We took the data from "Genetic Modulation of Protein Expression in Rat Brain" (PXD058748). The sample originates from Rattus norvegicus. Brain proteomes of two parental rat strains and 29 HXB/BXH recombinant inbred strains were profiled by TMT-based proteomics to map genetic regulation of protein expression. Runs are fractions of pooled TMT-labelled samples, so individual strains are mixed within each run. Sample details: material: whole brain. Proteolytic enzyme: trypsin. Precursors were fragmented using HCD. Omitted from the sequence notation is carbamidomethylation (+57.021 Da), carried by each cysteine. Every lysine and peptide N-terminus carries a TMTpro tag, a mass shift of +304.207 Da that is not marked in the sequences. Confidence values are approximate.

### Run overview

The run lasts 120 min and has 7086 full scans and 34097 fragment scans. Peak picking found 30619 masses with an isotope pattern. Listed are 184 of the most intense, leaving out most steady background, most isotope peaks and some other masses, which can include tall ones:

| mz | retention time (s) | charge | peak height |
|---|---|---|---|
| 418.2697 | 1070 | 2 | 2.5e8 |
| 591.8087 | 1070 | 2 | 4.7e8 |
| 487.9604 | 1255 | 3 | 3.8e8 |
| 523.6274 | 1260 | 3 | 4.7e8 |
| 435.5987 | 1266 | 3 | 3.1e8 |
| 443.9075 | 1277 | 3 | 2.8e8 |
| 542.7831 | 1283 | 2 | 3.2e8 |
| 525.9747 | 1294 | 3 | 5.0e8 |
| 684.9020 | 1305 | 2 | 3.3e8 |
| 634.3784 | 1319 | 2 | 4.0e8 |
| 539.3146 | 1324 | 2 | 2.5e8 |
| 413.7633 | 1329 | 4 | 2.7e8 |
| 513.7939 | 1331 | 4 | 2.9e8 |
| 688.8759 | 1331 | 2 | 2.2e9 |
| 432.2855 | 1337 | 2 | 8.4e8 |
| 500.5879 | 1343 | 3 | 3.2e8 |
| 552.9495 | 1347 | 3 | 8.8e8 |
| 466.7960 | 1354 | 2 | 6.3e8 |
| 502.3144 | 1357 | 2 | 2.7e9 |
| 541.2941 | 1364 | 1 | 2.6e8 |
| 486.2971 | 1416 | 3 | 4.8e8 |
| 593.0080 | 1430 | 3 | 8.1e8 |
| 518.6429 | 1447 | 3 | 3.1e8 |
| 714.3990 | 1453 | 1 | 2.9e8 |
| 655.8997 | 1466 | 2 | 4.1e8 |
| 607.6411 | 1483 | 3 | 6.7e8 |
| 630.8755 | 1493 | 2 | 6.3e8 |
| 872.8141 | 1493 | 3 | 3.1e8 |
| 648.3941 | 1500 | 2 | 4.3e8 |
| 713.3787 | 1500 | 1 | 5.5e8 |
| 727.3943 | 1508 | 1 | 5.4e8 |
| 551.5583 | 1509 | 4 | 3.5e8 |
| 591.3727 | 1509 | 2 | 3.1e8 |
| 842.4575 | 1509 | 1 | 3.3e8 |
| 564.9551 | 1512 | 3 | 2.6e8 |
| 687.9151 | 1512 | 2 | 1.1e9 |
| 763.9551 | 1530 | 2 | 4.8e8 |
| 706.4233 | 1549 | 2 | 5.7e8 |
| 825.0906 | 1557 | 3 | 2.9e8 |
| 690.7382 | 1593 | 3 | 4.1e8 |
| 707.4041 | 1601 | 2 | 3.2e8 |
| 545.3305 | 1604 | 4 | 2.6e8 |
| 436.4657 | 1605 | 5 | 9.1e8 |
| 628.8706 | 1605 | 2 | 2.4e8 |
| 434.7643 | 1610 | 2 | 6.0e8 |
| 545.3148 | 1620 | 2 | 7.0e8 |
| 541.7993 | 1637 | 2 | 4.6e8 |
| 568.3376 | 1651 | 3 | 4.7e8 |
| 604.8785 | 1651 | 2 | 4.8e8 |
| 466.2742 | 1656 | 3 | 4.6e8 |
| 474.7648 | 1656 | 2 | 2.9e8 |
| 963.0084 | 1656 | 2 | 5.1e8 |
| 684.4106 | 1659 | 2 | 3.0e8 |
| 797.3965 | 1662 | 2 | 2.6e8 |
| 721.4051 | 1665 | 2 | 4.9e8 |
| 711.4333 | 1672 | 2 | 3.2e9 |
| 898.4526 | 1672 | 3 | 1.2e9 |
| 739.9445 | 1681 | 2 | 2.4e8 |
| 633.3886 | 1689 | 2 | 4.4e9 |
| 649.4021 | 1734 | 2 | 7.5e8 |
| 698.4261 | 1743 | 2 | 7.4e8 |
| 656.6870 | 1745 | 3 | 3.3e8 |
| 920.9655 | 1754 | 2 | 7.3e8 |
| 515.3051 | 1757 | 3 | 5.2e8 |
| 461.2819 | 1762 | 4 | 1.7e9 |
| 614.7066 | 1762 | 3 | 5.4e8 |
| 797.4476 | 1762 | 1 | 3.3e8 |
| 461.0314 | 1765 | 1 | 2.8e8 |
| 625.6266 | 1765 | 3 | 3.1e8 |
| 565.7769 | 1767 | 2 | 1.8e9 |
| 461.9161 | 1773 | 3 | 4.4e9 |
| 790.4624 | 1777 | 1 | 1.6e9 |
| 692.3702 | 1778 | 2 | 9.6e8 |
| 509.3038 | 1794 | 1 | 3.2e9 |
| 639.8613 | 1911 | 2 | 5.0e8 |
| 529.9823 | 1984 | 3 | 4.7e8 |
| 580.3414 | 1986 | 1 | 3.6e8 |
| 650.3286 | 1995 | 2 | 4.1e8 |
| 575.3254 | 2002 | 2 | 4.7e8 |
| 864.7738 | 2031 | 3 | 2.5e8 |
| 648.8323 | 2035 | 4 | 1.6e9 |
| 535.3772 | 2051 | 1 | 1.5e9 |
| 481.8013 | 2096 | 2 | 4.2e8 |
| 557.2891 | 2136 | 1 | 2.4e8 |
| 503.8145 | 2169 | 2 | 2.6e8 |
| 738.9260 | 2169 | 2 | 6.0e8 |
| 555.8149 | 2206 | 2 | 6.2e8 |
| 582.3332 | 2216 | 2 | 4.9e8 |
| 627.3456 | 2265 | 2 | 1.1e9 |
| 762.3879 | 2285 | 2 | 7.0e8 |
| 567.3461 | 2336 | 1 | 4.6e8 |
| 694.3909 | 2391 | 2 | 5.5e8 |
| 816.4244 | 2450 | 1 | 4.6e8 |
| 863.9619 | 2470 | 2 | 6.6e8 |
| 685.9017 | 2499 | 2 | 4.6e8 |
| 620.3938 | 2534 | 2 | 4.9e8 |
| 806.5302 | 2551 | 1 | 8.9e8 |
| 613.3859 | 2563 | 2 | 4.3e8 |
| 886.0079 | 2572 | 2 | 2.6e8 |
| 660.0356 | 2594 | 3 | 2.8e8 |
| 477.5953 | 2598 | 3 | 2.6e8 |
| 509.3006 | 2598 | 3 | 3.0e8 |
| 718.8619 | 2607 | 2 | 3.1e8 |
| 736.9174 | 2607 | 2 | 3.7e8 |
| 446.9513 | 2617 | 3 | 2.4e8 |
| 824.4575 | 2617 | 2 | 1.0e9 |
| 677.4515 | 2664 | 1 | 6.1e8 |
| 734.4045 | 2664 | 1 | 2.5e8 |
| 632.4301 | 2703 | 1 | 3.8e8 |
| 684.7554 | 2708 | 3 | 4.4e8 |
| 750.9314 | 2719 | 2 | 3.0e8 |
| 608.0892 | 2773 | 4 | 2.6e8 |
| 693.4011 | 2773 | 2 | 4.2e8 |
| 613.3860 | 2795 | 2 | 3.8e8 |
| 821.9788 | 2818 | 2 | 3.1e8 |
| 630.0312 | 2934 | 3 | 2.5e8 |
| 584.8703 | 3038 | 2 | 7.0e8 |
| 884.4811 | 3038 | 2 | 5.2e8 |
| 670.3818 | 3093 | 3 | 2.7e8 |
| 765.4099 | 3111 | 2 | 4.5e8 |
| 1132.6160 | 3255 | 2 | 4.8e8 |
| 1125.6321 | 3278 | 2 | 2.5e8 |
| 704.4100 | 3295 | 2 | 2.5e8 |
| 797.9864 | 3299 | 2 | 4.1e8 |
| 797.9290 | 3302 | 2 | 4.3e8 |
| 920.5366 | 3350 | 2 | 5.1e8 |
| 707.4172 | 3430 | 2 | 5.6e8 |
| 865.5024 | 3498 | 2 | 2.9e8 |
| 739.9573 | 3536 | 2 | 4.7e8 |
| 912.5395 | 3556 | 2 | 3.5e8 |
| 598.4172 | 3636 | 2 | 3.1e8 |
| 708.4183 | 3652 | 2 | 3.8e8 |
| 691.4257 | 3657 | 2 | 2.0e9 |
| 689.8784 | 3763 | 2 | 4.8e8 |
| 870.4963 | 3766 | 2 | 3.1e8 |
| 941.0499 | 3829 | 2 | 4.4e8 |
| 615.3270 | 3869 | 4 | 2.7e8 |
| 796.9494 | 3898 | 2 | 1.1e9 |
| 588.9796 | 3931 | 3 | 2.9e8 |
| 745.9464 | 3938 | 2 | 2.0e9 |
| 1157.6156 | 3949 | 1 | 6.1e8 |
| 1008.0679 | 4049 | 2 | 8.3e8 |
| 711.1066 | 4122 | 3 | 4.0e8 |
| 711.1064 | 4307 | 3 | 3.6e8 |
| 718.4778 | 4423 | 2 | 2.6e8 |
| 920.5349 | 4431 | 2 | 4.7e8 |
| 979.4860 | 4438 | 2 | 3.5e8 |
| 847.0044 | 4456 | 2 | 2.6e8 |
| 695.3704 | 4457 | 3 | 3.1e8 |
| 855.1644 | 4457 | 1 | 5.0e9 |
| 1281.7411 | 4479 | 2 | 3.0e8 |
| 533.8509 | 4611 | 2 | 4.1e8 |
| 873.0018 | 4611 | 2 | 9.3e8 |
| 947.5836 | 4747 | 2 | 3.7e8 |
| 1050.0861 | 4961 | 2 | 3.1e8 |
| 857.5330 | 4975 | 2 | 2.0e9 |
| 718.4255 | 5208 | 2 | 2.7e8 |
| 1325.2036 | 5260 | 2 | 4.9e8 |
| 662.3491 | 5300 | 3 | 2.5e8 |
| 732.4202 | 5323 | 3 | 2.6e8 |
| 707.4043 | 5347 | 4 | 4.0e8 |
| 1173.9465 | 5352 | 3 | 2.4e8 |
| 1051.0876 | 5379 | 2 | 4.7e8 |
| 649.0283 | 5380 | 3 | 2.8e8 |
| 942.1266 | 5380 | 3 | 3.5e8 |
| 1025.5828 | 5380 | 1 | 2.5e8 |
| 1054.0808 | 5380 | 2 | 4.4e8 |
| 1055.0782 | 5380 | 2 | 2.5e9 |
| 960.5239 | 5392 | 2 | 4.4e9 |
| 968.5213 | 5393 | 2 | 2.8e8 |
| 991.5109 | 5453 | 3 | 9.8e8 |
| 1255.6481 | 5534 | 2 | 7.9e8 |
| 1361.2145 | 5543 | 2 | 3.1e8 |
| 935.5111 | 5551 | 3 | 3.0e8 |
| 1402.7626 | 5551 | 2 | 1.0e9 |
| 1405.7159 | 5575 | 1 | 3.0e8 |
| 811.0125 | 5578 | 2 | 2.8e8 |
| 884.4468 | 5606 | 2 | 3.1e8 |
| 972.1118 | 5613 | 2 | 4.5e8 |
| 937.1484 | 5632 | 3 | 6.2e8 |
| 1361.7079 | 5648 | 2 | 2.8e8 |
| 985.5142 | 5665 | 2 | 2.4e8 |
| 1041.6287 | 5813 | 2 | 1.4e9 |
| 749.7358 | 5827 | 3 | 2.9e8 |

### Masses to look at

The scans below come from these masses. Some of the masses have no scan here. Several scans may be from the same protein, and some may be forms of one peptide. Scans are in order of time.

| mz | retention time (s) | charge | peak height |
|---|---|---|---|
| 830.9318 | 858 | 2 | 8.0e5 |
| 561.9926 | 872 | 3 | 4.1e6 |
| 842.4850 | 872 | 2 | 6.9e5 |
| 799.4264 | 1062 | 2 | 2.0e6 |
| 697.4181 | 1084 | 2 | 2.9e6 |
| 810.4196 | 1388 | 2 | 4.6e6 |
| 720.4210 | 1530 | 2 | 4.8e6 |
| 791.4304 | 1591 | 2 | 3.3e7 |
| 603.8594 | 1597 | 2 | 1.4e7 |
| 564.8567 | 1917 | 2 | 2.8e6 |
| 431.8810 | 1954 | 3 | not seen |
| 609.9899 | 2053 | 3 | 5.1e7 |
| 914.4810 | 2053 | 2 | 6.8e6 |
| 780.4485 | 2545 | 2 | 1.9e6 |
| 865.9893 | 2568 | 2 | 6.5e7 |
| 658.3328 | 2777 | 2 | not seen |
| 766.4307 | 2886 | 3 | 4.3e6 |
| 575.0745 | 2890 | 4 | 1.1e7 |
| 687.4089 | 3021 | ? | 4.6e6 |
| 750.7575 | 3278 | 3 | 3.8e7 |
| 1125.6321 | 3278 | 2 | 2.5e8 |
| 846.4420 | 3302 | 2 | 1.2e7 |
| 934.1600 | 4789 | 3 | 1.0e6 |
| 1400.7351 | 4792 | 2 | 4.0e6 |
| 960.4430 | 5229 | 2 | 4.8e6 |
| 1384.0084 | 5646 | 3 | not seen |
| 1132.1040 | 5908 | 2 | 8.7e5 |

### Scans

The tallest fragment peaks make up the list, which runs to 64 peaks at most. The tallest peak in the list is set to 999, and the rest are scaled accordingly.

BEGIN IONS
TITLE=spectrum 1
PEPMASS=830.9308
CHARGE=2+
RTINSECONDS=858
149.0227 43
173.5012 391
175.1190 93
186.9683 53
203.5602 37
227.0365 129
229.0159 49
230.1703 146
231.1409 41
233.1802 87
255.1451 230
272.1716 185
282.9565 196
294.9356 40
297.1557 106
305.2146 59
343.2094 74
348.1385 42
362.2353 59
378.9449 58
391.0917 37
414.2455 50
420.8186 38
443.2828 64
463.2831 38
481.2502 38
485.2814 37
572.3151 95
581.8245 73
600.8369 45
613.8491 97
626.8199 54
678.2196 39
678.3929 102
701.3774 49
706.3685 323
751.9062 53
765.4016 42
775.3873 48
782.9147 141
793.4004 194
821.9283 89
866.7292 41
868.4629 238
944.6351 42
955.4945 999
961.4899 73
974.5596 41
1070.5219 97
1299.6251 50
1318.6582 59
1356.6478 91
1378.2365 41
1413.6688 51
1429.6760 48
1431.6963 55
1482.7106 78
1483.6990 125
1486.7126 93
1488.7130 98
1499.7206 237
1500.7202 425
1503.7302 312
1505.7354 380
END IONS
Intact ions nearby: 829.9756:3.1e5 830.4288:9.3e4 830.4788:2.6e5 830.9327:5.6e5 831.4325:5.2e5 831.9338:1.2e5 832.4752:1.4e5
Fragment matches:
y1 +R: 175.1190
y2 +P: 272.1716
y3 +A: 343.2094
y4 +A: 414.2455
y5 +A: 485.2814
y6 +S: 572.3151
y9 +PAQ: 868.4629
y10 +S: 955.4945
y11 +D: 1070.5219
y13 +TQ: 1299.6251
b1 +G: 362.2353
b2 +T: 463.2831
b4 +QD: 706.3685
b5 +S: 793.4004
b7 +PA: 961.4899
b11: 1318.6582
y2-NH3: 255.1451
b5-H2O: 775.3873
a5: 765.4016
precursor-H2O++: 821.9283
PAQ internal: 297.1557
whole tag: 305.2146
ID: GTQDSPAQSAAAPR 0.99
Protein: Striated muscle-specific serine/threonine-protein kinase (Speg, Q63638)

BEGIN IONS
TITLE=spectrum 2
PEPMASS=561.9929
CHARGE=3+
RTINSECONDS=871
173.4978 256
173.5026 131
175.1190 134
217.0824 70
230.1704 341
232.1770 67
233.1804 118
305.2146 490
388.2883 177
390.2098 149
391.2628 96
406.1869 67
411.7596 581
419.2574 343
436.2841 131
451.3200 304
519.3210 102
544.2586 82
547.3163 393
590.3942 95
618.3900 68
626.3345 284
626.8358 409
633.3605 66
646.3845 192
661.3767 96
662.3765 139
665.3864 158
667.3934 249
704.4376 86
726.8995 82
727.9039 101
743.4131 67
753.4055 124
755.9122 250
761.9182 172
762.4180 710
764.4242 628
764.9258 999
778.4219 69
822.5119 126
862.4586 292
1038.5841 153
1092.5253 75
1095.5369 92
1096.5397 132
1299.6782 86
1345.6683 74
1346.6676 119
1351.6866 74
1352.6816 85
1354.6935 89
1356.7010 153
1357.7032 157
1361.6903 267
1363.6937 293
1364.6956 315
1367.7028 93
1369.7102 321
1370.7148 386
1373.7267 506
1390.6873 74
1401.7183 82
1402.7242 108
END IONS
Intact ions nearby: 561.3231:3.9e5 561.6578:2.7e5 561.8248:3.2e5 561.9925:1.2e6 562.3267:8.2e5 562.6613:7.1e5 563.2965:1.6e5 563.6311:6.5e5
Fragment matches:
y1 +K: 451.3200
y4 +TNR: 822.5119
y4++: 411.7596
y6 +TD: 1038.5841
y8++ +QV: 633.3605
b1 +N: 419.2574
b2 +Q: 547.3163
b3 +V: 646.3845
b5 +TD: 862.4586
y2-NH3: 590.3942
y3-NH3: 704.4376
a1: 391.2628
a2: 519.3210
a3: 618.3900
whole tag: 305.2146
ID: NQVTDTNRK 0.99
Protein: Exocyst complex component (Exoc6b, A0ABK0M2U2)

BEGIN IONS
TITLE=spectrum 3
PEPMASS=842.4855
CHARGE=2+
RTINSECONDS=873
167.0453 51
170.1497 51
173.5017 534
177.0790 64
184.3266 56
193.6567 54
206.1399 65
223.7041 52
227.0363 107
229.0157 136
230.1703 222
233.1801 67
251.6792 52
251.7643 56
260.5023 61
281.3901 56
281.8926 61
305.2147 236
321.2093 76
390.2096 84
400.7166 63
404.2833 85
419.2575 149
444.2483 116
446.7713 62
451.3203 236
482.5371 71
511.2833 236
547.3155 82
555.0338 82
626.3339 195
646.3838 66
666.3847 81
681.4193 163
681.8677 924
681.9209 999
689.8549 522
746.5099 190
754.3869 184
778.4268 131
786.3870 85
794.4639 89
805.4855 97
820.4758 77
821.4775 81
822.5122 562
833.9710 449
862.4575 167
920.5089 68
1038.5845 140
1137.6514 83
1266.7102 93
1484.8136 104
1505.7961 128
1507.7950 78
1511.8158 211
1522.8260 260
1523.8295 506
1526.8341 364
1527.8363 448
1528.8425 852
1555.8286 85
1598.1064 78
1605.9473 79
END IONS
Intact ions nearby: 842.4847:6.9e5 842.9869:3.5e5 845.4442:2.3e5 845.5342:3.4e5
The same neutral mass as scan 2, in a different charge state and at about the same time. Recurring here: scan 2's b1, b2, b3, b5, y1, y4 and y6.
Fragment matches:
y1 +K: 451.3203
y4 +TNR: 822.5122
y6 +TD: 1038.5845
y7 +V: 1137.6514
b1 +N: 419.2575
b2 +Q: 547.3155
b3 +V: 646.3838
b5 +TD: 862.4575
y4-NH3: 805.4855
y5-NH3: 920.5089
y6-NH3++: 511.2833
precursor-NH3++: 833.9710
whole tag: 305.2147
ID: NQVTDTNRK 0.95
Protein: Exocyst complex component (Exoc6b, A0ABK0M2U2)

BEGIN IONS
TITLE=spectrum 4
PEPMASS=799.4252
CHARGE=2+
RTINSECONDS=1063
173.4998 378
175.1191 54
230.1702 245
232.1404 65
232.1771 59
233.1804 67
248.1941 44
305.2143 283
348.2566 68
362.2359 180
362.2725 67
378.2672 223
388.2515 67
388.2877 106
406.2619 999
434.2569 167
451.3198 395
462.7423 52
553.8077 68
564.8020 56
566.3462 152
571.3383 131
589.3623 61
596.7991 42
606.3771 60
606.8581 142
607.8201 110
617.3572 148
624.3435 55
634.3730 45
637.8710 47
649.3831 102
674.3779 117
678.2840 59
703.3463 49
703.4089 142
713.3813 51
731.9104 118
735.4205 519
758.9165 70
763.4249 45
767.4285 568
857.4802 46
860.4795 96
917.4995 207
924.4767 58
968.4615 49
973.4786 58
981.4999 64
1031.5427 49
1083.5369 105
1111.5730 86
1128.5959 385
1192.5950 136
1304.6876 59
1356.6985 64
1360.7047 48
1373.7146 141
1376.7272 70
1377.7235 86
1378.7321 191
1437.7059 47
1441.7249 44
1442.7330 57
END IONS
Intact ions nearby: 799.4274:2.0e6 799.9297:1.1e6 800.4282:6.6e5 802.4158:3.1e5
Fragment matches:
y1 +K: 451.3198
y2 +D: 566.3462
y3 +M[+15.9949]: 713.3813
y5 +PN: 924.4767
y5++: 462.7423
y6 +G: 981.4999
y8 +PN: 1192.5950
y8++: 596.7991
b1 +T: 406.2619
b3 +PN: 617.3572
b4 +G: 674.3779
y3-CH4SO: 649.3831
y4-CH4SO: 763.4249
y5-CH4SO: 860.4795
y6-CH4SO: 917.4995
y7-CH4SO: 1031.5427
y8-CH4SO: 1128.5959
y8-CH4SO++: 564.8020
b8-CH4SO: 1083.5369
a1: 378.2672
a3: 589.3623
precursor-CH4SO++: 767.4285
whole tag: 305.2143
ID: TPNGPNM[+15.9949]DK 0.98
Protein: Heat shock protein 105 kDa (Hsph1, Q66HA8)

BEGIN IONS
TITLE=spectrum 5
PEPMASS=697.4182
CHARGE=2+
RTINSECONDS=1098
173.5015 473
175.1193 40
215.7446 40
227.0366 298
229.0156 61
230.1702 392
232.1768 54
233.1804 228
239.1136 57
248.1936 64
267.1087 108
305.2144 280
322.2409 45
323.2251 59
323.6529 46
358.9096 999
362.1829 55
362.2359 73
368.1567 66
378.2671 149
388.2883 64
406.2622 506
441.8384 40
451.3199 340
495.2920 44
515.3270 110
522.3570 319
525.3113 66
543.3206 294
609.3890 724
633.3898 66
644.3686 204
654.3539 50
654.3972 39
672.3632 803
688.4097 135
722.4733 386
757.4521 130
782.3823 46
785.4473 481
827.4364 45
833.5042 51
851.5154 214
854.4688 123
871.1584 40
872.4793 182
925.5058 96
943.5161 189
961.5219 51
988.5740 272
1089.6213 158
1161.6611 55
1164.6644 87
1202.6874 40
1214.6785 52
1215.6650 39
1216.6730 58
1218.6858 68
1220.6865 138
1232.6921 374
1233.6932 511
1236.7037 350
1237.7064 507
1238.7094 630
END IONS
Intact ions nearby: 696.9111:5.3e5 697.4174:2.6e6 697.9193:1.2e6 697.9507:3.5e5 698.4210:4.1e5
Fragment matches:
y1 +K: 451.3199
y2 +A: 522.3570
y3 +S: 609.3890
y4 +I: 722.4733
y5 +E: 851.5154
y6 +H: 988.5740
b1 +T: 406.2622
b2 +H: 543.3206
b3 +E: 672.3632
b4 +I: 785.4473
b5 +S: 872.4793
b6 +A: 943.5161
y5-H2O: 833.5042
b2-H2O: 525.3113
b3-H2O: 654.3539
b5-H2O: 854.4688
b6-H2O: 925.5058
a1: 378.2671
a2: 515.3270
a3: 644.3686
a4: 757.4521
precursor-H2O++: 688.4097
HE-CO internal: 239.1136
HE internal: 267.1087
whole tag: 305.2144
ID: THEISAK 0.99
Protein: Heat shock protein 105 kDa (Hsph1, Q66HA8)

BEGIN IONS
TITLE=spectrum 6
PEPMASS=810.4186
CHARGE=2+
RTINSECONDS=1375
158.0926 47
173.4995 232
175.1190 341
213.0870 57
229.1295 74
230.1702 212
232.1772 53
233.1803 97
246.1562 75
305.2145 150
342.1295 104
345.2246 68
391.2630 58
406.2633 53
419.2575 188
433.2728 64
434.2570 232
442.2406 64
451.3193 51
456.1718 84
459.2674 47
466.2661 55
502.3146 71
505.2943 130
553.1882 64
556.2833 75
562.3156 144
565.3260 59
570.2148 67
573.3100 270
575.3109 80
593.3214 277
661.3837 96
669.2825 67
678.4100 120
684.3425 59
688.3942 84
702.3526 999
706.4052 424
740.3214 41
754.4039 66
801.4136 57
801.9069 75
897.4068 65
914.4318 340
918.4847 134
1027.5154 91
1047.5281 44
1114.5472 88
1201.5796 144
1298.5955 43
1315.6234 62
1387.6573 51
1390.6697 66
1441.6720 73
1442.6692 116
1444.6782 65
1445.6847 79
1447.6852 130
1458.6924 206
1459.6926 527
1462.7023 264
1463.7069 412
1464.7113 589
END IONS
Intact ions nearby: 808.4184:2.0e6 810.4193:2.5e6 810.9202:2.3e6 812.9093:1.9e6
Fragment matches:
y1 +R: 175.1190
y2 +A: 246.1562
y3 +V: 345.2246
y4 +N: 459.2674
y5 +N: 573.3100
y6 +E: 702.3526
y8 +PD: 914.4318
y9 +L: 1027.5154
y10 +S: 1114.5472
y11 +S: 1201.5796
b1 +N: 419.2575
b3 +SS: 593.3214
b4 +L: 706.4052
b6 +PD: 918.4847
b7 +E: 1047.5281
y1-NH3: 158.0926
y2-NH3: 229.1295
y4-NH3: 442.2406
y5-NH3: 556.2833
y6-H2O: 684.3425
y8-NH3: 897.4068
b3-H2O: 575.3109
b4-H2O: 688.3942
a1: 391.2630
a3: 565.3260
a4: 678.4100
precursor-H2O++: 801.4136
precursor-NH3++: 801.9069
PD internal: 213.0870
PDE internal: 342.1295
PDEN internal: 456.1718
PDENN internal: 570.2148
PDENNV internal: 669.2825
whole tag: 305.2145
ID: NSSLPDENNVAR 0.99
Protein: Ecotropic viral integration site 5-like (Evi5l, A0A0G2K1A4)

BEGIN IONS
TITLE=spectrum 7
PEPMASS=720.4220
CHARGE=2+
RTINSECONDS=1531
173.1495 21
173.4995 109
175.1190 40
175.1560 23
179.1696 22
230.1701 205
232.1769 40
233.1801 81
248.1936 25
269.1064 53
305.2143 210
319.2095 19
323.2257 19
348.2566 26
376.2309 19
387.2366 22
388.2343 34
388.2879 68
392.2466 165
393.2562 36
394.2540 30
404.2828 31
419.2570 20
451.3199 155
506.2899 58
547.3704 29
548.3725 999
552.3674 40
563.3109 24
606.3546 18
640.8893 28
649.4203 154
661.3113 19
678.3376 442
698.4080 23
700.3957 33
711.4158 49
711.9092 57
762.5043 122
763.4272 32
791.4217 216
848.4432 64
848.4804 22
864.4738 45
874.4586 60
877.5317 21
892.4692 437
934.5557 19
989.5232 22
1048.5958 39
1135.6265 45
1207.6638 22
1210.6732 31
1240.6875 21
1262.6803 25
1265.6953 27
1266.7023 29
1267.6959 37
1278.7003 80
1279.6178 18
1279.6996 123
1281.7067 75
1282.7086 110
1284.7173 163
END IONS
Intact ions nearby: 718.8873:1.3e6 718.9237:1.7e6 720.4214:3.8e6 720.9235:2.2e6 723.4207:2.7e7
Fragment matches:
y1 +K: 451.3199
y2 +P: 548.3725
y3 +T: 649.4203
y4 +L: 762.5043
y5 +D: 877.5317
y6 +G: 934.5557
y7 +N: 1048.5958
b1 +S: 392.2466
b2 +N: 506.2899
b3 +G: 563.3109
b4 +D: 678.3376
b5 +L: 791.4217
b6 +T: 892.4692
b7 +P: 989.5232
b4-NH3: 661.3113
b6-H2O: 874.4586
a5: 763.4272
a6: 864.4738
precursor-H2O++: 711.4158
precursor-NH3++: 711.9092
whole tag: 305.2143
ID: SNGDLTPK 0.99
Protein: MARCKS-related protein (Marcksl1, Q9EPH2)

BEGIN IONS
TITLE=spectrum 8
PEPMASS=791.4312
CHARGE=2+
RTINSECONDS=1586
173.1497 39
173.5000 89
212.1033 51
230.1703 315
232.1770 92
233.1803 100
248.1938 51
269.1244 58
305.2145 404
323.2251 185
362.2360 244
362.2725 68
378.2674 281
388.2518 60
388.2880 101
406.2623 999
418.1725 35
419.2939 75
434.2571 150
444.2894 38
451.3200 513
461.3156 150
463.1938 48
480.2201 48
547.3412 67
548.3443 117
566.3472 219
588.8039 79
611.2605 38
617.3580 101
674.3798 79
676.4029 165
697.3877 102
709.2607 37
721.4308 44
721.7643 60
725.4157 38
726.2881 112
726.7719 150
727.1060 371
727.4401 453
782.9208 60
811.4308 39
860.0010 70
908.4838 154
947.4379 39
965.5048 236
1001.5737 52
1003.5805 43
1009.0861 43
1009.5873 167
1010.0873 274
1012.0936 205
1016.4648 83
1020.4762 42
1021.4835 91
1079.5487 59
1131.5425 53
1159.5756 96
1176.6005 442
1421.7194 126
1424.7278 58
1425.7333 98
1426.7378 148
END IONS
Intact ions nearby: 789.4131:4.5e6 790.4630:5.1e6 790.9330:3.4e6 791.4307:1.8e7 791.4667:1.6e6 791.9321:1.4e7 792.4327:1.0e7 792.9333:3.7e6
Relative to scan 4, this peptide measures about 15.99 Da lighter. Shared peaks include that scan's b1, b3, b4, y1 and y2. Moved by the same mass, divided by the ion's charge: that scan's y3 to 697.3877, y5 to 908.4838, y6 to 965.5048, y8 to 1176.6005, y8++ to 588.8039.
Fragment matches:
y1 +K: 451.3200
y2 +D: 566.3472
y3 +M: 697.3877
y4 +N: 811.4308
y5 +P: 908.4838
y6 +G: 965.5048
y7 +N: 1079.5487
y8 +P: 1176.6005
y8++: 588.8039
b1 +T: 406.2623
b3 +PN: 617.3580
b4 +G: 674.3798
b8: 1131.5425
y8-NH3: 1159.5756
a1: 378.2674
precursor-NH3++: 782.9208
PNG internal: 269.1244
PNGPN internal: 480.2201
PNGPNM internal: 611.2605
whole tag: 305.2145
ID: TPNGPNMDK 0.99
Protein: Heat shock protein 105 kDa (Hsph1, Q66HA8)

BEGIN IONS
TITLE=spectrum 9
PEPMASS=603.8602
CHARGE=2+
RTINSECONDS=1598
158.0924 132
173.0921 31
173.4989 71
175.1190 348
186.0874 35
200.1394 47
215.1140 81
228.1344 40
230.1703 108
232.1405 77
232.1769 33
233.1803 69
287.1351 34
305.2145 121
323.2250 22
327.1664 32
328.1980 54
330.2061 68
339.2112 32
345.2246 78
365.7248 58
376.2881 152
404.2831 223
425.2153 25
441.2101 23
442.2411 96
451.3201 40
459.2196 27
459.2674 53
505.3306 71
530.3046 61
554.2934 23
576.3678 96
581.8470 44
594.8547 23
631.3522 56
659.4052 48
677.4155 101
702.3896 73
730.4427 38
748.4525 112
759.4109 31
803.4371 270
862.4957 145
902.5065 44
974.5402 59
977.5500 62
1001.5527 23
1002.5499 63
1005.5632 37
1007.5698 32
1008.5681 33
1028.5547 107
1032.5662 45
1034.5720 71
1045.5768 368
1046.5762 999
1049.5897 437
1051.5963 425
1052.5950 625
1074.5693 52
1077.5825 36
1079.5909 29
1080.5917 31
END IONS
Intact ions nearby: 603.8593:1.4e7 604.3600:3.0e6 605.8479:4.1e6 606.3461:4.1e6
Fragment matches:
y1 +R: 175.1190
y2 +G: 232.1405
y3 +L: 345.2246
y4 +N: 459.2674
y5 +A: 530.3046
y6 +T: 631.3522
y7 +A: 702.3896
y8 +T: 803.4371
b1 +V: 404.2831
b2 +T: 505.3306
b3 +A: 576.3678
b4 +T: 677.4155
b5 +A: 748.4525
b6 +N: 862.4957
y1-NH3: 158.0924
y2-NH3: 215.1140
y3-NH3: 328.1980
y4-NH3: 442.2411
b4-H2O: 659.4052
b5-H2O: 730.4427
a1: 376.2881
precursor-H2O++: 594.8547
TAN internal: 287.1351
whole tag: 305.2145
ID: VTATANLGR 0.99
Protein: AP-3 complex subunit beta (Ap3b2, A0ABK0LE23)

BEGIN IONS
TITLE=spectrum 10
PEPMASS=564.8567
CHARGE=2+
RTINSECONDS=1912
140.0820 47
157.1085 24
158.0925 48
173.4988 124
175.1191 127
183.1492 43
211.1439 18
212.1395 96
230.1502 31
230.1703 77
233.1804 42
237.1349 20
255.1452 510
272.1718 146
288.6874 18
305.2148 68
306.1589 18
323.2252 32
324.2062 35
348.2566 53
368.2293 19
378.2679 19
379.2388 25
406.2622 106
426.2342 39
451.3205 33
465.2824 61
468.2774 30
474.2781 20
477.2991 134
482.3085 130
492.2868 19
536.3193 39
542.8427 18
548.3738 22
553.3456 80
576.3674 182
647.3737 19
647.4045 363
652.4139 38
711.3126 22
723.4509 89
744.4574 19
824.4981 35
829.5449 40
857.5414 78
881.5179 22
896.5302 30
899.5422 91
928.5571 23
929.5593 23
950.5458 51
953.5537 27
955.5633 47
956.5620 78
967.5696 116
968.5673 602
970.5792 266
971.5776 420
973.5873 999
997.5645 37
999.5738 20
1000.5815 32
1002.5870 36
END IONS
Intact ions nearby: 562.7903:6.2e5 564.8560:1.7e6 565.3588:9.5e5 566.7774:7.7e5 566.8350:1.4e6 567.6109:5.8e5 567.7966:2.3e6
Fragment matches:
y1 +R: 175.1191
y2 +P: 272.1718
y4 +PL: 482.3085
y5 +A: 553.3456
y6 +V: 652.4139
y7 +A: 723.4509
b1 +T: 406.2622
b2 +A: 477.2991
b3 +V: 576.3674
b4 +A: 647.4045
b5 +P: 744.4574
b6 +L: 857.5414
y1-H2O: 157.1085
y1-NH3: 158.0925
y2-NH3: 255.1452
y3-NH3: 368.2293
y4-NH3: 465.2824
y5-NH3: 536.3193
a1: 378.2679
a3: 548.3738
a6: 829.5449
whole tag: 305.2148
ID: TAVAPLPR 0.99
Protein: Kelch repeat and BTB domain containing 11 (Kbtbd11, D4A5J1)

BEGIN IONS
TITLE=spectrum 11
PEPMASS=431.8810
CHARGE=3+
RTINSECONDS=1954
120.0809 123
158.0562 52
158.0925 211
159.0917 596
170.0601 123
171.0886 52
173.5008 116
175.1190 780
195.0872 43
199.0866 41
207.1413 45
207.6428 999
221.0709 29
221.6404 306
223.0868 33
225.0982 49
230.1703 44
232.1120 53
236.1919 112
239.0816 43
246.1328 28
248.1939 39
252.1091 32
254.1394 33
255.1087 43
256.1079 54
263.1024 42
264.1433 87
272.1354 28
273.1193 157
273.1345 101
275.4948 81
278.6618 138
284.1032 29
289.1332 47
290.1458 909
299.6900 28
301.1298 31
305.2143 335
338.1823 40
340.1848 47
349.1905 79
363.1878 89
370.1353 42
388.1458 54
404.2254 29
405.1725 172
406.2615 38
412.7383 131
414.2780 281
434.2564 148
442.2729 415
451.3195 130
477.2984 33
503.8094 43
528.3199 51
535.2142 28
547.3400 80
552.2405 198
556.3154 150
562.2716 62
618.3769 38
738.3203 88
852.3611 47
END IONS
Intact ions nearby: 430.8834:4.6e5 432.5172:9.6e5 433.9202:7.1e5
Fragment matches: -
ID: no peptide assigned

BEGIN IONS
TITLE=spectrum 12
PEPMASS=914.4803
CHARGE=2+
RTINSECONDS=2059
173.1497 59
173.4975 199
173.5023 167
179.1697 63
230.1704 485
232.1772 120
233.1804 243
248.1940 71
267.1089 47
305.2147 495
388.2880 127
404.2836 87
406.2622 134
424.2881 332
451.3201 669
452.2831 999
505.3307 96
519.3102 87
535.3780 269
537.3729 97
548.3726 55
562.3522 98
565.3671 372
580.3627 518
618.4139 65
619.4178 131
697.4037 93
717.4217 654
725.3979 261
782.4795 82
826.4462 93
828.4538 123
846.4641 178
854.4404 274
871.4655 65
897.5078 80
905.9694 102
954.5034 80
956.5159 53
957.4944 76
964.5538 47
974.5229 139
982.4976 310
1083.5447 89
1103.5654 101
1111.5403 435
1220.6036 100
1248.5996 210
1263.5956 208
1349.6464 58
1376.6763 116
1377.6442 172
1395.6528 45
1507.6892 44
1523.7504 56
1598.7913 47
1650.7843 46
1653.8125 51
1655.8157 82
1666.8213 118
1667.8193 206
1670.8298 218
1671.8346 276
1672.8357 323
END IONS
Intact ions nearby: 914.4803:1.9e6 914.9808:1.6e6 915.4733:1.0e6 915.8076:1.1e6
Fragment matches:
y1 +K: 451.3201
y2 +E: 580.3627
y3 +H: 717.4217
y4 +E: 846.4641
y5 +Q: 974.5229
y6 +E: 1103.5654
y7 +C: 1263.5956
y8 +I: 1376.6763
b1 +F: 452.2831
b2 +I: 565.3671
b3 +C: 725.3979
b4 +E: 854.4404
b5 +Q: 982.4976
b6 +E: 1111.5403
b7 +H: 1248.5996
b8 +E: 1377.6442
y2-H2O: 562.3522
y4-H2O: 828.4538
y5-H2O: 956.5159
y5-NH3: 957.4944
a1: 424.2881
a2: 537.3729
a3: 697.4037
a4: 826.4462
a5: 954.5034
a6: 1083.5447
a7: 1220.6036
a8: 1349.6464
precursor-NH3++: 905.9694
EH internal: 267.1089
whole tag: 305.2147
ID: FICEQEHEK 0.99
Protein: Heat shock protein 105 kDa (Hsph1, Q66HA8)

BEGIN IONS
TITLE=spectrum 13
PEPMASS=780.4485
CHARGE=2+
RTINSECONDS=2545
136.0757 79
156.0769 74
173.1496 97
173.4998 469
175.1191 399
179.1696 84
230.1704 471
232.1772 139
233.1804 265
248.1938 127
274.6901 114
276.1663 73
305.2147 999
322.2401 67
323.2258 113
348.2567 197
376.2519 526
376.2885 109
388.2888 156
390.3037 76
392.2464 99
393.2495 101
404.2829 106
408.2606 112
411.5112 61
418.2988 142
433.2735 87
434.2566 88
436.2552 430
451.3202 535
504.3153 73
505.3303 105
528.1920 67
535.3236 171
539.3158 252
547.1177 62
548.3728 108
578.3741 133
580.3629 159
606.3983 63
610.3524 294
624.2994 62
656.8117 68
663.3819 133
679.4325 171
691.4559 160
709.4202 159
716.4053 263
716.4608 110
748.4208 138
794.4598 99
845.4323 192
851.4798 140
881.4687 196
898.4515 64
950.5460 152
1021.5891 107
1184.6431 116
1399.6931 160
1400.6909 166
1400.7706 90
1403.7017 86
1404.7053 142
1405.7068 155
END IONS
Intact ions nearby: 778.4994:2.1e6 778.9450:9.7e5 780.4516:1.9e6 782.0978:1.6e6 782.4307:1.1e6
Fragment matches:
y1 +K: 451.3202
y2 +E: 580.3629
y3 +V: 679.4325
y4 +D: 794.4598
y5 +G: 851.4798
y6 +V: 950.5460
y7 +A: 1021.5891
y8 +Y: 1184.6431
b1 +A: 376.2519
b2 +Y: 539.3158
b3 +A: 610.3524
b4 +V: 709.4202
b6 +GD: 881.4687
a1: 348.2567
immonium Y: 136.0757
whole tag: 305.2147
ID: AYAVGDVEK 0.99
Protein: Cell division cycle 23 (Cdc23, A0A8I6AB31)

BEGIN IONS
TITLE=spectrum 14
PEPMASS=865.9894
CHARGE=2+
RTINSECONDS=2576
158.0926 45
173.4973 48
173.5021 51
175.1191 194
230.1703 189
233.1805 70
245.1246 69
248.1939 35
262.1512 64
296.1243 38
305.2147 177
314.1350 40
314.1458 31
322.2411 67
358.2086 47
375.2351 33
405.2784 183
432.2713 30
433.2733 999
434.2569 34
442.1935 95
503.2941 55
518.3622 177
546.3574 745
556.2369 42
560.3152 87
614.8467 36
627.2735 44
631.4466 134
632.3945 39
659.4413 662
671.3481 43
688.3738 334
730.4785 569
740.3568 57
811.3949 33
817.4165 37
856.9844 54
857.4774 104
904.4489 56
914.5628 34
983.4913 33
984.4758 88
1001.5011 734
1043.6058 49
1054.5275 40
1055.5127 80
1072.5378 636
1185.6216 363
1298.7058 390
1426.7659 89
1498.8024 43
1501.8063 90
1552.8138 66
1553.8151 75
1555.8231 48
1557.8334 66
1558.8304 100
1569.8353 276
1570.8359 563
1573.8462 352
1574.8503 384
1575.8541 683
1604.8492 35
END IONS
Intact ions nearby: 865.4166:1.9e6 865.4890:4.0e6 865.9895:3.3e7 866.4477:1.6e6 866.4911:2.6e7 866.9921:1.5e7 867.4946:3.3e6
Fragment matches:
y1 +R: 175.1191
y2 +S: 262.1512
y3 +L: 375.2351
y5 +GA: 503.2941
y6 +G: 560.3152
y7 +Q: 688.3738
y8 +E: 817.4165
y9 +S: 904.4489
y10 +P: 1001.5011
y11 +A: 1072.5378
y12 +I: 1185.6216
y13 +L: 1298.7058
b1 +Q: 433.2733
b2 +L: 546.3574
b3 +I: 659.4413
b4 +A: 730.4785
b6 +PS: 914.5628
b7 +E: 1043.6058
y1-NH3: 158.0926
y2-NH3: 245.1246
y3-NH3: 358.2086
y7-NH3: 671.3481
y10-H2O: 983.4913
y10-NH3: 984.4758
y11-H2O: 1054.5275
y11-NH3: 1055.5127
a1: 405.2784
a2: 518.3622
a3: 631.4466
precursor-H2O++: 856.9844
precursor-NH3++: 857.4774
PSE-H2O internal: 296.1243
PSE internal: 314.1350
QGGA internal: 314.1458
PSEQ internal: 442.1935
PSEQGG internal: 556.2369
whole tag: 305.2147
ID: QLIAPSEQGGALSR 0.99
Protein: AP-3 complex subunit beta (Ap3b2, A0ABK0LE23)

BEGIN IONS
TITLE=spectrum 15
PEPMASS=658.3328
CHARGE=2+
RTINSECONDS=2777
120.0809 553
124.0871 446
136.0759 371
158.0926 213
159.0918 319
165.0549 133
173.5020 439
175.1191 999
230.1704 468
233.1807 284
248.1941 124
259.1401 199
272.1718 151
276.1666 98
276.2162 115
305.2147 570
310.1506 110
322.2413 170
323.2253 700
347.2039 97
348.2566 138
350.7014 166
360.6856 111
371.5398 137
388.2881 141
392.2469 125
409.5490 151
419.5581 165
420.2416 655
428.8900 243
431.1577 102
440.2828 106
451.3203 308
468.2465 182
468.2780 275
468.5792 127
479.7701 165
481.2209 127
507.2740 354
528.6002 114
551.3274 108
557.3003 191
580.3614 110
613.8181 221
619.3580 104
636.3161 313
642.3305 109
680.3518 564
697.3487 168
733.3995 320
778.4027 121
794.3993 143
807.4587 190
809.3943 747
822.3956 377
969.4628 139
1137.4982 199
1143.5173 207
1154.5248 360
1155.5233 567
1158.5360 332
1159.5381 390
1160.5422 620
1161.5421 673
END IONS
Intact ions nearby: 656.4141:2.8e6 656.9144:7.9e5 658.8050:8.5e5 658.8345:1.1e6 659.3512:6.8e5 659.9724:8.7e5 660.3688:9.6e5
Fragment matches:
y1 +R: 175.1191
y2 +T: 276.1666
y3 +A: 347.2039
y5 +WF: 680.3518
y6 +E: 809.3943
b1 +S: 392.2469
b2 +D: 507.2740
b3 +E: 636.3161
b4 +W: 822.3956
b5 +F: 969.4628
y1-NH3: 158.0926
y2-NH3: 259.1401
a4: 794.3993
DEW internal: 431.1577
immonium F: 120.0809
immonium W: 159.0918
whole tag: 305.2147
ID: SDEWFATR 0.99
Protein: Glyoxalase domain-containing protein 4 (Glod4, Q5I0D1)

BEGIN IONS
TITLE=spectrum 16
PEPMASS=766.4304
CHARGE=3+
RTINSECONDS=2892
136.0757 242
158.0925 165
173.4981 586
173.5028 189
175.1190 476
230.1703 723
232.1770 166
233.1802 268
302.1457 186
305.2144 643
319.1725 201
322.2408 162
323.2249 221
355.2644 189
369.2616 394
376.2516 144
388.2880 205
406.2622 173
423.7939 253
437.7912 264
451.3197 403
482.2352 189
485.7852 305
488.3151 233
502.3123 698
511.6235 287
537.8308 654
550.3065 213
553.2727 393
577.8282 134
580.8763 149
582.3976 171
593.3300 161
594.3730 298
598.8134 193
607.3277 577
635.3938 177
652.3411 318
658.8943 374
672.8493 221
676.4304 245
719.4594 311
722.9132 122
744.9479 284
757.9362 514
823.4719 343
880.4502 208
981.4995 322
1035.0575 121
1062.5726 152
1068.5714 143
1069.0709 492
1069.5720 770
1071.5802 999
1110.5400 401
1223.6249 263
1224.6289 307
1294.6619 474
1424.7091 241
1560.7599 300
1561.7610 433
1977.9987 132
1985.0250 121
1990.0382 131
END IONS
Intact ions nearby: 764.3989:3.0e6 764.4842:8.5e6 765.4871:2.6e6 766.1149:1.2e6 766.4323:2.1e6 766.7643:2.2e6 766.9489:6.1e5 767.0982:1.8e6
Fragment matches:
y1 +R: 175.1190
y3 +SG: 319.1725
y4 +Y: 482.2352
y5 +A: 553.2727
y6 +V: 652.3411
y8 +DI: 880.4502
y9 +T: 981.4995
y10 +E: 1110.5400
y11 +I: 1223.6249
y12 +A: 1294.6619
y14 +HE: 1560.7599
b1++ +K: 369.2616
b2++ +H: 437.7912
b3++ +E: 502.3123
b4++ +A: 537.8308
b5++ +I: 594.3730
b6++ +E: 658.8943
b9++ +TDI: 823.4719
y1-NH3: 158.0925
y3-NH3: 302.1457
immonium Y: 136.0757
whole tag: 305.2144
y11 isotope: 1224.6289
y14 isotope: 1561.7610
ID: KHEAIETDIVAYSGR 0.99
Protein: Spectrin beta chain, non-erythrocytic 2 (Sptbn2, Q9QWN8)

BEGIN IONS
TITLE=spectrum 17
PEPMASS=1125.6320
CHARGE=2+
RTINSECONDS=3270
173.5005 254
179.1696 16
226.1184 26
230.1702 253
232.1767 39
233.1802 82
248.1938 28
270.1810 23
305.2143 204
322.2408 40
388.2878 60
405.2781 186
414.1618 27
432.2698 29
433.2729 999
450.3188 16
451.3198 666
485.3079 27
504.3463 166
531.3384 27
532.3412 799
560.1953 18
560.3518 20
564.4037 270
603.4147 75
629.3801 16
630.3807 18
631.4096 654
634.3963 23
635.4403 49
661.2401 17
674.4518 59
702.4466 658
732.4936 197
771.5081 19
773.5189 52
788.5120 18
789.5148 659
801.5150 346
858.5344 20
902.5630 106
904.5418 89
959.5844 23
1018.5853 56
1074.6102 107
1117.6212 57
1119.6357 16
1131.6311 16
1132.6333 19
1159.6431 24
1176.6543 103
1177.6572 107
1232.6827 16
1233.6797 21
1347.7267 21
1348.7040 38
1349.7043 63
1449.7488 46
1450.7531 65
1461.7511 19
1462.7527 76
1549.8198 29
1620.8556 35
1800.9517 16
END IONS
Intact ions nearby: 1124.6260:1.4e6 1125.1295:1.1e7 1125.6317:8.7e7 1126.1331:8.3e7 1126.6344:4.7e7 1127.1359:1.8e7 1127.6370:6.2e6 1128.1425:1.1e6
Fragment matches:
y1 +K: 451.3198
y2 +L: 564.4037
y3 +A: 635.4403
y4 +P: 732.4936
y5 +G: 789.5148
y6 +D: 904.5418
y7 +N: 1018.5853
y8 +T: 1119.6357
y9 +G: 1176.6543
y11 +GD: 1348.7040
y12 +T: 1449.7488
b1 +Q: 433.2729
b2 +V: 532.3412
b3 +V: 631.4096
b4 +A: 702.4466
b5 +V: 801.5150
b6 +T: 902.5630
b7 +G: 959.5844
b8 +D: 1074.6102
b9 +G: 1131.6311
b10 +T: 1232.6827
b12 +ND: 1461.7511
y16-NH3: 1800.9517
a1: 405.2781
a2: 504.3463
a3: 603.4147
a4: 674.4518
a5: 773.5189
GPA internal: 226.1184
VVA internal: 270.1810
whole tag: 305.2143
b9 isotope: 1132.6333
y9 isotope: 1177.6572
b10 isotope: 1233.6797
y11 isotope: 1349.7043
y12 isotope: 1450.7531
ID: QVVAVTGDGTNDGPALK 0.99
Protein: Plasma membrane calcium-transporting ATPase 2 (Atp2b2, P11506) (or a close relative)

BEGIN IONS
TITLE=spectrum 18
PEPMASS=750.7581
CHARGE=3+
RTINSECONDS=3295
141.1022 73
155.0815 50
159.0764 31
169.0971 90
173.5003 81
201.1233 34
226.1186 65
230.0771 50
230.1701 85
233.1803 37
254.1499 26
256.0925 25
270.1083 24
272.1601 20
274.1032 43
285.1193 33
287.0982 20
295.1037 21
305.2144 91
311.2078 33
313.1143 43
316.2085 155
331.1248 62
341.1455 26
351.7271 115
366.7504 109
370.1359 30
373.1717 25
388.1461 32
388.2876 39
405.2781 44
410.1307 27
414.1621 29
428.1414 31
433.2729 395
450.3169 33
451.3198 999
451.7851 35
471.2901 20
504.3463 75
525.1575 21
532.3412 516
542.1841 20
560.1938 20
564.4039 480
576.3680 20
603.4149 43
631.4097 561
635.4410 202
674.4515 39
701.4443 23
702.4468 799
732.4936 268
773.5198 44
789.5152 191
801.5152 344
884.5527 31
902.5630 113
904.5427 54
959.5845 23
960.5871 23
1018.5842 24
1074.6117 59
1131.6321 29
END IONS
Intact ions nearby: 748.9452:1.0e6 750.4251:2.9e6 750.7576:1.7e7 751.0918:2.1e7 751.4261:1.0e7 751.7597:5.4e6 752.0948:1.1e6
The same neutral mass as scan 17, at another charge and at about the same time. Recurring here: scan 17's b9, y1, y2, y3, y4, y5, y6 and y7.
Fragment matches:
y1 +K: 451.3198
y2 +L: 564.4039
y3 +A: 635.4410
y4 +P: 732.4936
y4++: 366.7504
y5 +G: 789.5152
y6 +D: 904.5427
y7 +N: 1018.5842
b1 +Q: 433.2729
b2 +V: 532.3412
b3 +V: 631.4097
b4 +A: 702.4468
b5 +V: 801.5152
b6 +T: 902.5630
b7 +G: 959.5845
b8 +D: 1074.6117
b9 +G: 1131.6321
b6-H2O: 884.5527
a1: 405.2781
a2: 504.3463
a3: 603.4149
a4: 674.4515
a5: 773.5198
PA-CO internal: 141.1022
GP internal: 155.0815
TG internal: 159.0764
PA internal: 169.0971
VT internal: 201.1233
GPA internal: 226.1186
ND internal: 230.0771
AVT-H2O internal: 254.1499
TGD-H2O internal: 256.0925
DGP internal: 270.1083
AVT internal: 272.1601
TGD internal: 274.1032
NDG internal: 287.0982
TND-H2O internal: 313.1143
TND internal: 331.1248
DGPA internal: 341.1455
VTGD internal: 373.1717
DGTN internal: 388.1461
whole tag: 305.2144
b7 isotope: 960.5871
ID: QVVAVTGDGTNDGPALK 0.99
Protein: Plasma membrane calcium-transporting ATPase 2 (Atp2b2, P11506) (or a close relative)

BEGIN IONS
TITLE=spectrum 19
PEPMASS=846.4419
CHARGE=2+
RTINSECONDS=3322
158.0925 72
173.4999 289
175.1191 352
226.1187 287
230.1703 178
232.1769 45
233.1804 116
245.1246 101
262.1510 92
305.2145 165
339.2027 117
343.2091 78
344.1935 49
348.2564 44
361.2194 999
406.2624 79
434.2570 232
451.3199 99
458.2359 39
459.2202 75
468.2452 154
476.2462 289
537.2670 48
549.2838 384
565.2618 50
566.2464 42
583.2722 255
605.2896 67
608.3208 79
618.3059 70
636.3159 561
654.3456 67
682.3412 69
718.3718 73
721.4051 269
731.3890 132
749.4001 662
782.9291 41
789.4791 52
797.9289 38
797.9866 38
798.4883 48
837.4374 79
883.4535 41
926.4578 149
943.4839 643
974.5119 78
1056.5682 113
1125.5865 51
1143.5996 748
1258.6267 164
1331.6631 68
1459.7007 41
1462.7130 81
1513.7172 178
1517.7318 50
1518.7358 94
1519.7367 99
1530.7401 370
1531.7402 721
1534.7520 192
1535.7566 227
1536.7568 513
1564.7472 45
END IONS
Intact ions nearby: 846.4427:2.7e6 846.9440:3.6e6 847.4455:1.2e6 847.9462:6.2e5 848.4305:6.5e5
Fragment matches:
y1 +R: 175.1191
y2 +S: 262.1510
y3 +V: 361.2194
y4 +D: 476.2462
y5 +E: 605.2896
y6 +L: 718.3718
y8 +PQ: 943.4839
y9 +I: 1056.5682
y10 +S: 1143.5996
y11 +D: 1258.6267
b1 +E: 434.2570
b2 +D: 549.2838
b3 +S: 636.3159
b4 +I: 749.4001
b6 +PQ: 974.5119
b9 +LED: 1331.6631
y1-NH3: 158.0925
y2-NH3: 245.1246
y3-H2O: 343.2091
y3-NH3: 344.1935
y4-H2O: 458.2359
y4-NH3: 459.2202
y8-NH3: 926.4578
y10-H2O: 1125.5865
b3-H2O: 618.3059
b4-H2O: 731.3890
a1: 406.2624
a3: 608.3208
a4: 721.4051
precursor-H2O++: 837.4374
PQ internal: 226.1187
IPQ internal: 339.2027
PQLE internal: 468.2452
PQLED internal: 583.2722
PQLEDV internal: 682.3412
whole tag: 305.2145
ID: EDSIPQLEDVSR 0.99
Protein: Tyrosine 3-monooxygenase (Th, P04177)

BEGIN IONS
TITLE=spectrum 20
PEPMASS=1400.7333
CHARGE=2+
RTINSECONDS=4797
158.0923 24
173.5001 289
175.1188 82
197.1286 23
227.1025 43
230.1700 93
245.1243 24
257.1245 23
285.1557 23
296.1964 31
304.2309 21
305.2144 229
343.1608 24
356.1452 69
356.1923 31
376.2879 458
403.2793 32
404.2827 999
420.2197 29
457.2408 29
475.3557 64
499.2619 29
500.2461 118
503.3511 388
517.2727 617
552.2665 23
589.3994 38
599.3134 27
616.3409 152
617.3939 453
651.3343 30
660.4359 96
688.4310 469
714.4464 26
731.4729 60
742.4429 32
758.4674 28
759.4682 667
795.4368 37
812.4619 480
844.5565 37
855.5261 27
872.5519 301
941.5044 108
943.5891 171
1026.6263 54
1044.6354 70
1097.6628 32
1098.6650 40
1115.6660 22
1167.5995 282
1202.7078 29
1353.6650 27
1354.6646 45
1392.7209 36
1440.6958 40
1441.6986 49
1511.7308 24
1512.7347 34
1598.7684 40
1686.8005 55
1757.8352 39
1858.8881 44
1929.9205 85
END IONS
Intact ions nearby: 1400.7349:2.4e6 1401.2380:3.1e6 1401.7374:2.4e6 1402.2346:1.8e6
Fragment matches:
y1 +R: 175.1188
y4 +SAS: 420.2197
y5 +P: 517.2727
y6 +V: 616.3409
y8 +PV: 812.4619
y9 +E: 941.5044
y11 +PE: 1167.5995
y13 +GE: 1353.6650
y14 +S: 1440.6958
y15 +A: 1511.7308
y16 +S: 1598.7684
b1 +V: 404.2827
b2 +V: 503.3511
b3 +N: 617.3939
b4 +A: 688.4310
b5 +A: 759.4682
b6 +I: 872.5519
b7 +A: 943.5891
b8 +T: 1044.6354
b9 +A: 1115.6660
b10 +S: 1202.7078
y1-NH3: 158.0923
y2-NH3: 245.1243
y5-H2O: 499.2619
y5-NH3: 500.2461
y6-NH3: 599.3134
y8-NH3: 795.4368
b5-NH3: 742.4429
b6-NH3: 855.5261
b8-H2O: 1026.6263
b9-H2O: 1097.6628
a1: 376.2879
a2: 475.3557
a3: 589.3994
a4: 660.4359
a5: 731.4729
a6: 844.5565
PV internal: 197.1286
EP internal: 227.1025
NAA internal: 257.1245
VNA internal: 285.1557
PVV internal: 296.1964
PSAS internal: 343.1608
EPE internal: 356.1452
VNAA internal: 356.1923
PEEPV internal: 552.2665
PEEPVV internal: 651.3343
whole tag: 305.2144
b9-H2O isotope: 1098.6650
y14 isotope: 1441.6986
y15 isotope: 1512.7347
ID: VVNAAIATASSASGEPEEPVVPSASR 0.99
Protein: Spectrin beta chain, non-erythrocytic 2 (Sptbn2, Q9QWN8)

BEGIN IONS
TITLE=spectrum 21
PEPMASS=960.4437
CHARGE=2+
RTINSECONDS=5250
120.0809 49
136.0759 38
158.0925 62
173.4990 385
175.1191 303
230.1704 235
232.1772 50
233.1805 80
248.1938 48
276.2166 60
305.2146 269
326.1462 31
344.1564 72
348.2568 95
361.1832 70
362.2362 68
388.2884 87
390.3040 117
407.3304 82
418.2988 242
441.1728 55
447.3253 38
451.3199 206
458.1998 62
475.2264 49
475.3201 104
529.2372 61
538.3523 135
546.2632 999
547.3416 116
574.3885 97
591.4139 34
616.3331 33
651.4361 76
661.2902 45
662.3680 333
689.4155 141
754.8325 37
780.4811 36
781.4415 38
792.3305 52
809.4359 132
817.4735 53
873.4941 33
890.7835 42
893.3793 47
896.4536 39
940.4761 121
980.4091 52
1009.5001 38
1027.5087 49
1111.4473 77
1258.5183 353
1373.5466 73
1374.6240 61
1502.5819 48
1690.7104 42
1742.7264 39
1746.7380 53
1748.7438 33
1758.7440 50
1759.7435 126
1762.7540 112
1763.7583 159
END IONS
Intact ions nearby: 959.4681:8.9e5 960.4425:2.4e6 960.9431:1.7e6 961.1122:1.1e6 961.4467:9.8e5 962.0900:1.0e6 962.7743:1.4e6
Fragment matches:
y1 +R: 175.1191
y3 +GE: 361.1832
y4 +N: 475.2264
y5 +A: 546.2632
y6 +D: 661.2902
y7 +M: 792.3305
y8 +T: 893.3793
y9 +S: 980.4091
y10 +M: 1111.4473
y11 +F: 1258.5183
y12 +D: 1373.5466
y13 +E: 1502.5819
b1 +L: 418.2988
b2 +E: 547.3416
b3 +D: 662.3680
b4 +F: 809.4359
b5 +M: 940.4761
b6 +S: 1027.5087
b9 +TMD: 1374.6240
y1-NH3: 158.0925
y3-NH3: 344.1564
y4-NH3: 458.1998
y5-NH3: 529.2372
b6-H2O: 1009.5001
a1: 390.3040
a4: 781.4415
immonium F: 120.0809
whole tag: 305.2146
ID: LEDFMSTMDANGER 0.99
Protein: Spectrin beta chain, non-erythrocytic 2 (Sptbn2, Q9QWN8)

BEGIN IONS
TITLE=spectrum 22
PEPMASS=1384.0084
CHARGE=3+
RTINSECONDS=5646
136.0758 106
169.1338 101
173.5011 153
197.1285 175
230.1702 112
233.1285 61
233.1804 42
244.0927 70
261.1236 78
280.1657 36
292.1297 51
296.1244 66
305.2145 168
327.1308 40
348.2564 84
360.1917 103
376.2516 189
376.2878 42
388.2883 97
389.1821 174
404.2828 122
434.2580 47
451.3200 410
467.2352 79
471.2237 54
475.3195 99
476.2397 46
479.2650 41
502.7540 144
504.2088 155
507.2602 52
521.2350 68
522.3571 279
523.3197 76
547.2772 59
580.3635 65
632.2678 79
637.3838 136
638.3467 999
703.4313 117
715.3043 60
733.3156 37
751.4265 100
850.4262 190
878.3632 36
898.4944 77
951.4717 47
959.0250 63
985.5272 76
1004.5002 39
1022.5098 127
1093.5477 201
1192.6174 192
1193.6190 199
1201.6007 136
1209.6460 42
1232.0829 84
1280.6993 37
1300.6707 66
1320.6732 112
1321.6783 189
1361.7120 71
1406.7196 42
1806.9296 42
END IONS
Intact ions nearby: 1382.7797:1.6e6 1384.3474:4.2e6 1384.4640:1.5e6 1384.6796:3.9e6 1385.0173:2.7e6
Fragment matches:
y1 +K: 451.3200
y2 +A: 522.3571
y3 +D: 637.3838
y4 +N: 751.4265
y5 +F: 898.4944
y6 +S: 985.5272
y8 +SE: 1201.6007
y9 +V: 1300.6707
y13: 1806.9296
b1 +A: 376.2516
b2 +F: 523.3197
b3 +D: 638.3467
b5 +PD: 850.4262
b6 +T: 951.4717
b7 +A: 1022.5098
b8 +A: 1093.5477
b9 +V: 1192.6174
b10 +Q: 1320.6732
b7-H2O: 1004.5002
a1: 348.2564
PV-CO internal: 169.1338
PV internal: 197.1285
PY-CO internal: 233.1285
QD internal: 244.0927
PY internal: 261.1236
YQ internal: 292.1297
PVY internal: 360.1917
QPY internal: 389.1821
PYQD internal: 504.2088
PVYF internal: 507.2602
QTYQ internal: 521.2350
PYQDQ internal: 632.2678
PYQDQT internal: 733.3156
immonium Y: 136.0758
whole tag: 305.2145
b9 isotope: 1193.6190
ID: AFDPDTAAVQPYQDQTYQPVYFVSESFNDAK 0.99
Protein: Tyrosine 3-monooxygenase (Th, P04177)

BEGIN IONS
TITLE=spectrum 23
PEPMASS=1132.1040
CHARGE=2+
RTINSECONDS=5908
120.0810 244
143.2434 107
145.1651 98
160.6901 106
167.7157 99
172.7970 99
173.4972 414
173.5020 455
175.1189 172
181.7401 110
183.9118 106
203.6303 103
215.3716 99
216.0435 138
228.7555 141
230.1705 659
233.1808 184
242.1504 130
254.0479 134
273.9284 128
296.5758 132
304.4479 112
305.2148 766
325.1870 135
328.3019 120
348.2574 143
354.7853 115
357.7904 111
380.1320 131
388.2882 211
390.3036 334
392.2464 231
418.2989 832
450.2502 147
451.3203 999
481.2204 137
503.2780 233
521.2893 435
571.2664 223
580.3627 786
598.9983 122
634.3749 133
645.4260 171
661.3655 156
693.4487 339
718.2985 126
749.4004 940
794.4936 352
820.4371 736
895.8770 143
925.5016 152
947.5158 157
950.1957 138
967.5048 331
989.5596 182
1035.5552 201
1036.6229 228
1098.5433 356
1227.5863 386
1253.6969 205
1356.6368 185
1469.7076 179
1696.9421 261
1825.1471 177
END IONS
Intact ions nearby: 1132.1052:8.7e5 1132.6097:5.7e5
Fragment matches:
y1 +K: 451.3203
y2 +E: 580.3627
y3 +L: 693.4487
y4 +T: 794.4936
y6 +EL: 1036.6229
b1 +S: 392.2464
b2 +E: 521.2893
b3 +L: 634.3749
b4 +D: 749.4004
b5 +A: 820.4371
b6 +F: 967.5048
b7 +M: 1098.5433
b8 +E: 1227.5863
b9 +E: 1356.6368
b10 +L: 1469.7076
b2-H2O: 503.2780
immonium F: 120.0810
whole tag: 305.2148
ID: SELDAFMEELTLEK 0.99
Protein: Zinc finger protein 483 (Zfp483, A6KDV6)

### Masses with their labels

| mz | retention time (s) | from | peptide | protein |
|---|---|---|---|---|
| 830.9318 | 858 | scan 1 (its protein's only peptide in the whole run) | GTQDSPAQSAAAPR | Speg (rests on one peptide) |
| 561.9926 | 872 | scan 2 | NQVTDTNRK | Exoc6b |
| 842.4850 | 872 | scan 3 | NQVTDTNRK | Exoc6b |
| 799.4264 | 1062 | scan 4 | TPNGPNM[+15.9949]DK | Hsph1 |
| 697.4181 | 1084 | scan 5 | THEISAK | Hsph1 |
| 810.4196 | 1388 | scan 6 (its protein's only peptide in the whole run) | NSSLPDENNVAR | Evi5l (rests on one peptide) |
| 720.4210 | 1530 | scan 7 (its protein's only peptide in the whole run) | SNGDLTPK | Marcksl1 (rests on one peptide) |
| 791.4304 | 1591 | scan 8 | TPNGPNMDK | Hsph1 |
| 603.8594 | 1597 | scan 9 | VTATANLGR | Ap3b2 |
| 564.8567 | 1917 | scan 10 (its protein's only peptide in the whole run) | TAVAPLPR | Kbtbd11 (rests on one peptide) |
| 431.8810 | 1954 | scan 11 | unknown | - |
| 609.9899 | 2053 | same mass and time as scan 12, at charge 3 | FICEQEHEK | Hsph1 |
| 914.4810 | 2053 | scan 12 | FICEQEHEK | Hsph1 |
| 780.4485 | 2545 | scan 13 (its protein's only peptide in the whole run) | AYAVGDVEK | Cdc23 (rests on one peptide) |
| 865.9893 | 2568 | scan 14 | QLIAPSEQGGALSR | Ap3b2 |
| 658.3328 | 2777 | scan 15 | SDEWFATR | Glod4 |
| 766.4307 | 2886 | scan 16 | KHEAIETDIVAYSGR | Sptbn2 |
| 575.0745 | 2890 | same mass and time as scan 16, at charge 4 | KHEAIETDIVAYSGR | Sptbn2 |
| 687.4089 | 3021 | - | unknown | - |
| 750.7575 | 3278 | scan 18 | QVVAVTGDGTNDGPALK | Atp2b2 (or a close relative) |
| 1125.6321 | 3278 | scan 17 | QVVAVTGDGTNDGPALK | Atp2b2 (or a close relative) |
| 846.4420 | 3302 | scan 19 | EDSIPQLEDVSR | Th |
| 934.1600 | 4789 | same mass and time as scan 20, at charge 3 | VVNAAIATASSASGEPEEPVVPSASR | Sptbn2 |
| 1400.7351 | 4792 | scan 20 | VVNAAIATASSASGEPEEPVVPSASR | Sptbn2 |
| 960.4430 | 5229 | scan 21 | LEDFMSTMDANGER | Sptbn2 |
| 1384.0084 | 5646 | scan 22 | AFDPDTAAVQPYQDQTYQPVYFVSESFNDAK | Th |
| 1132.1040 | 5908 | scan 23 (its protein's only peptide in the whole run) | SELDAFMEELTLEK | Zfp483 (rests on one peptide) |

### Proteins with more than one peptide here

- Scans 4, 5, 8 and 12: 3 peptides of Heat shock protein 105 kDa (Hsph1, Q66HA8). These scans cover residues 657-665, 783-789 and 816-824 of its 858 residues.
- Scans 9 and 14: 2 peptides of AP-3 complex subunit beta (Ap3b2, A0ABK0LE23). These scans cover residues 627-640 and 1058-1066 of its 1125 residues.
- Scans 16, 20 and 21: 3 peptides of Spectrin beta chain, non-erythrocytic 2 (Sptbn2, Q9QWN8). These scans cover residues 466-480, 1214-1227 and 2322-2347 of its 2388 residues.
- Scans 19 and 22: 2 peptides of Tyrosine 3-monooxygenase (Th, P04177). These scans cover residues 267-278 and 412-442 of its 498 residues.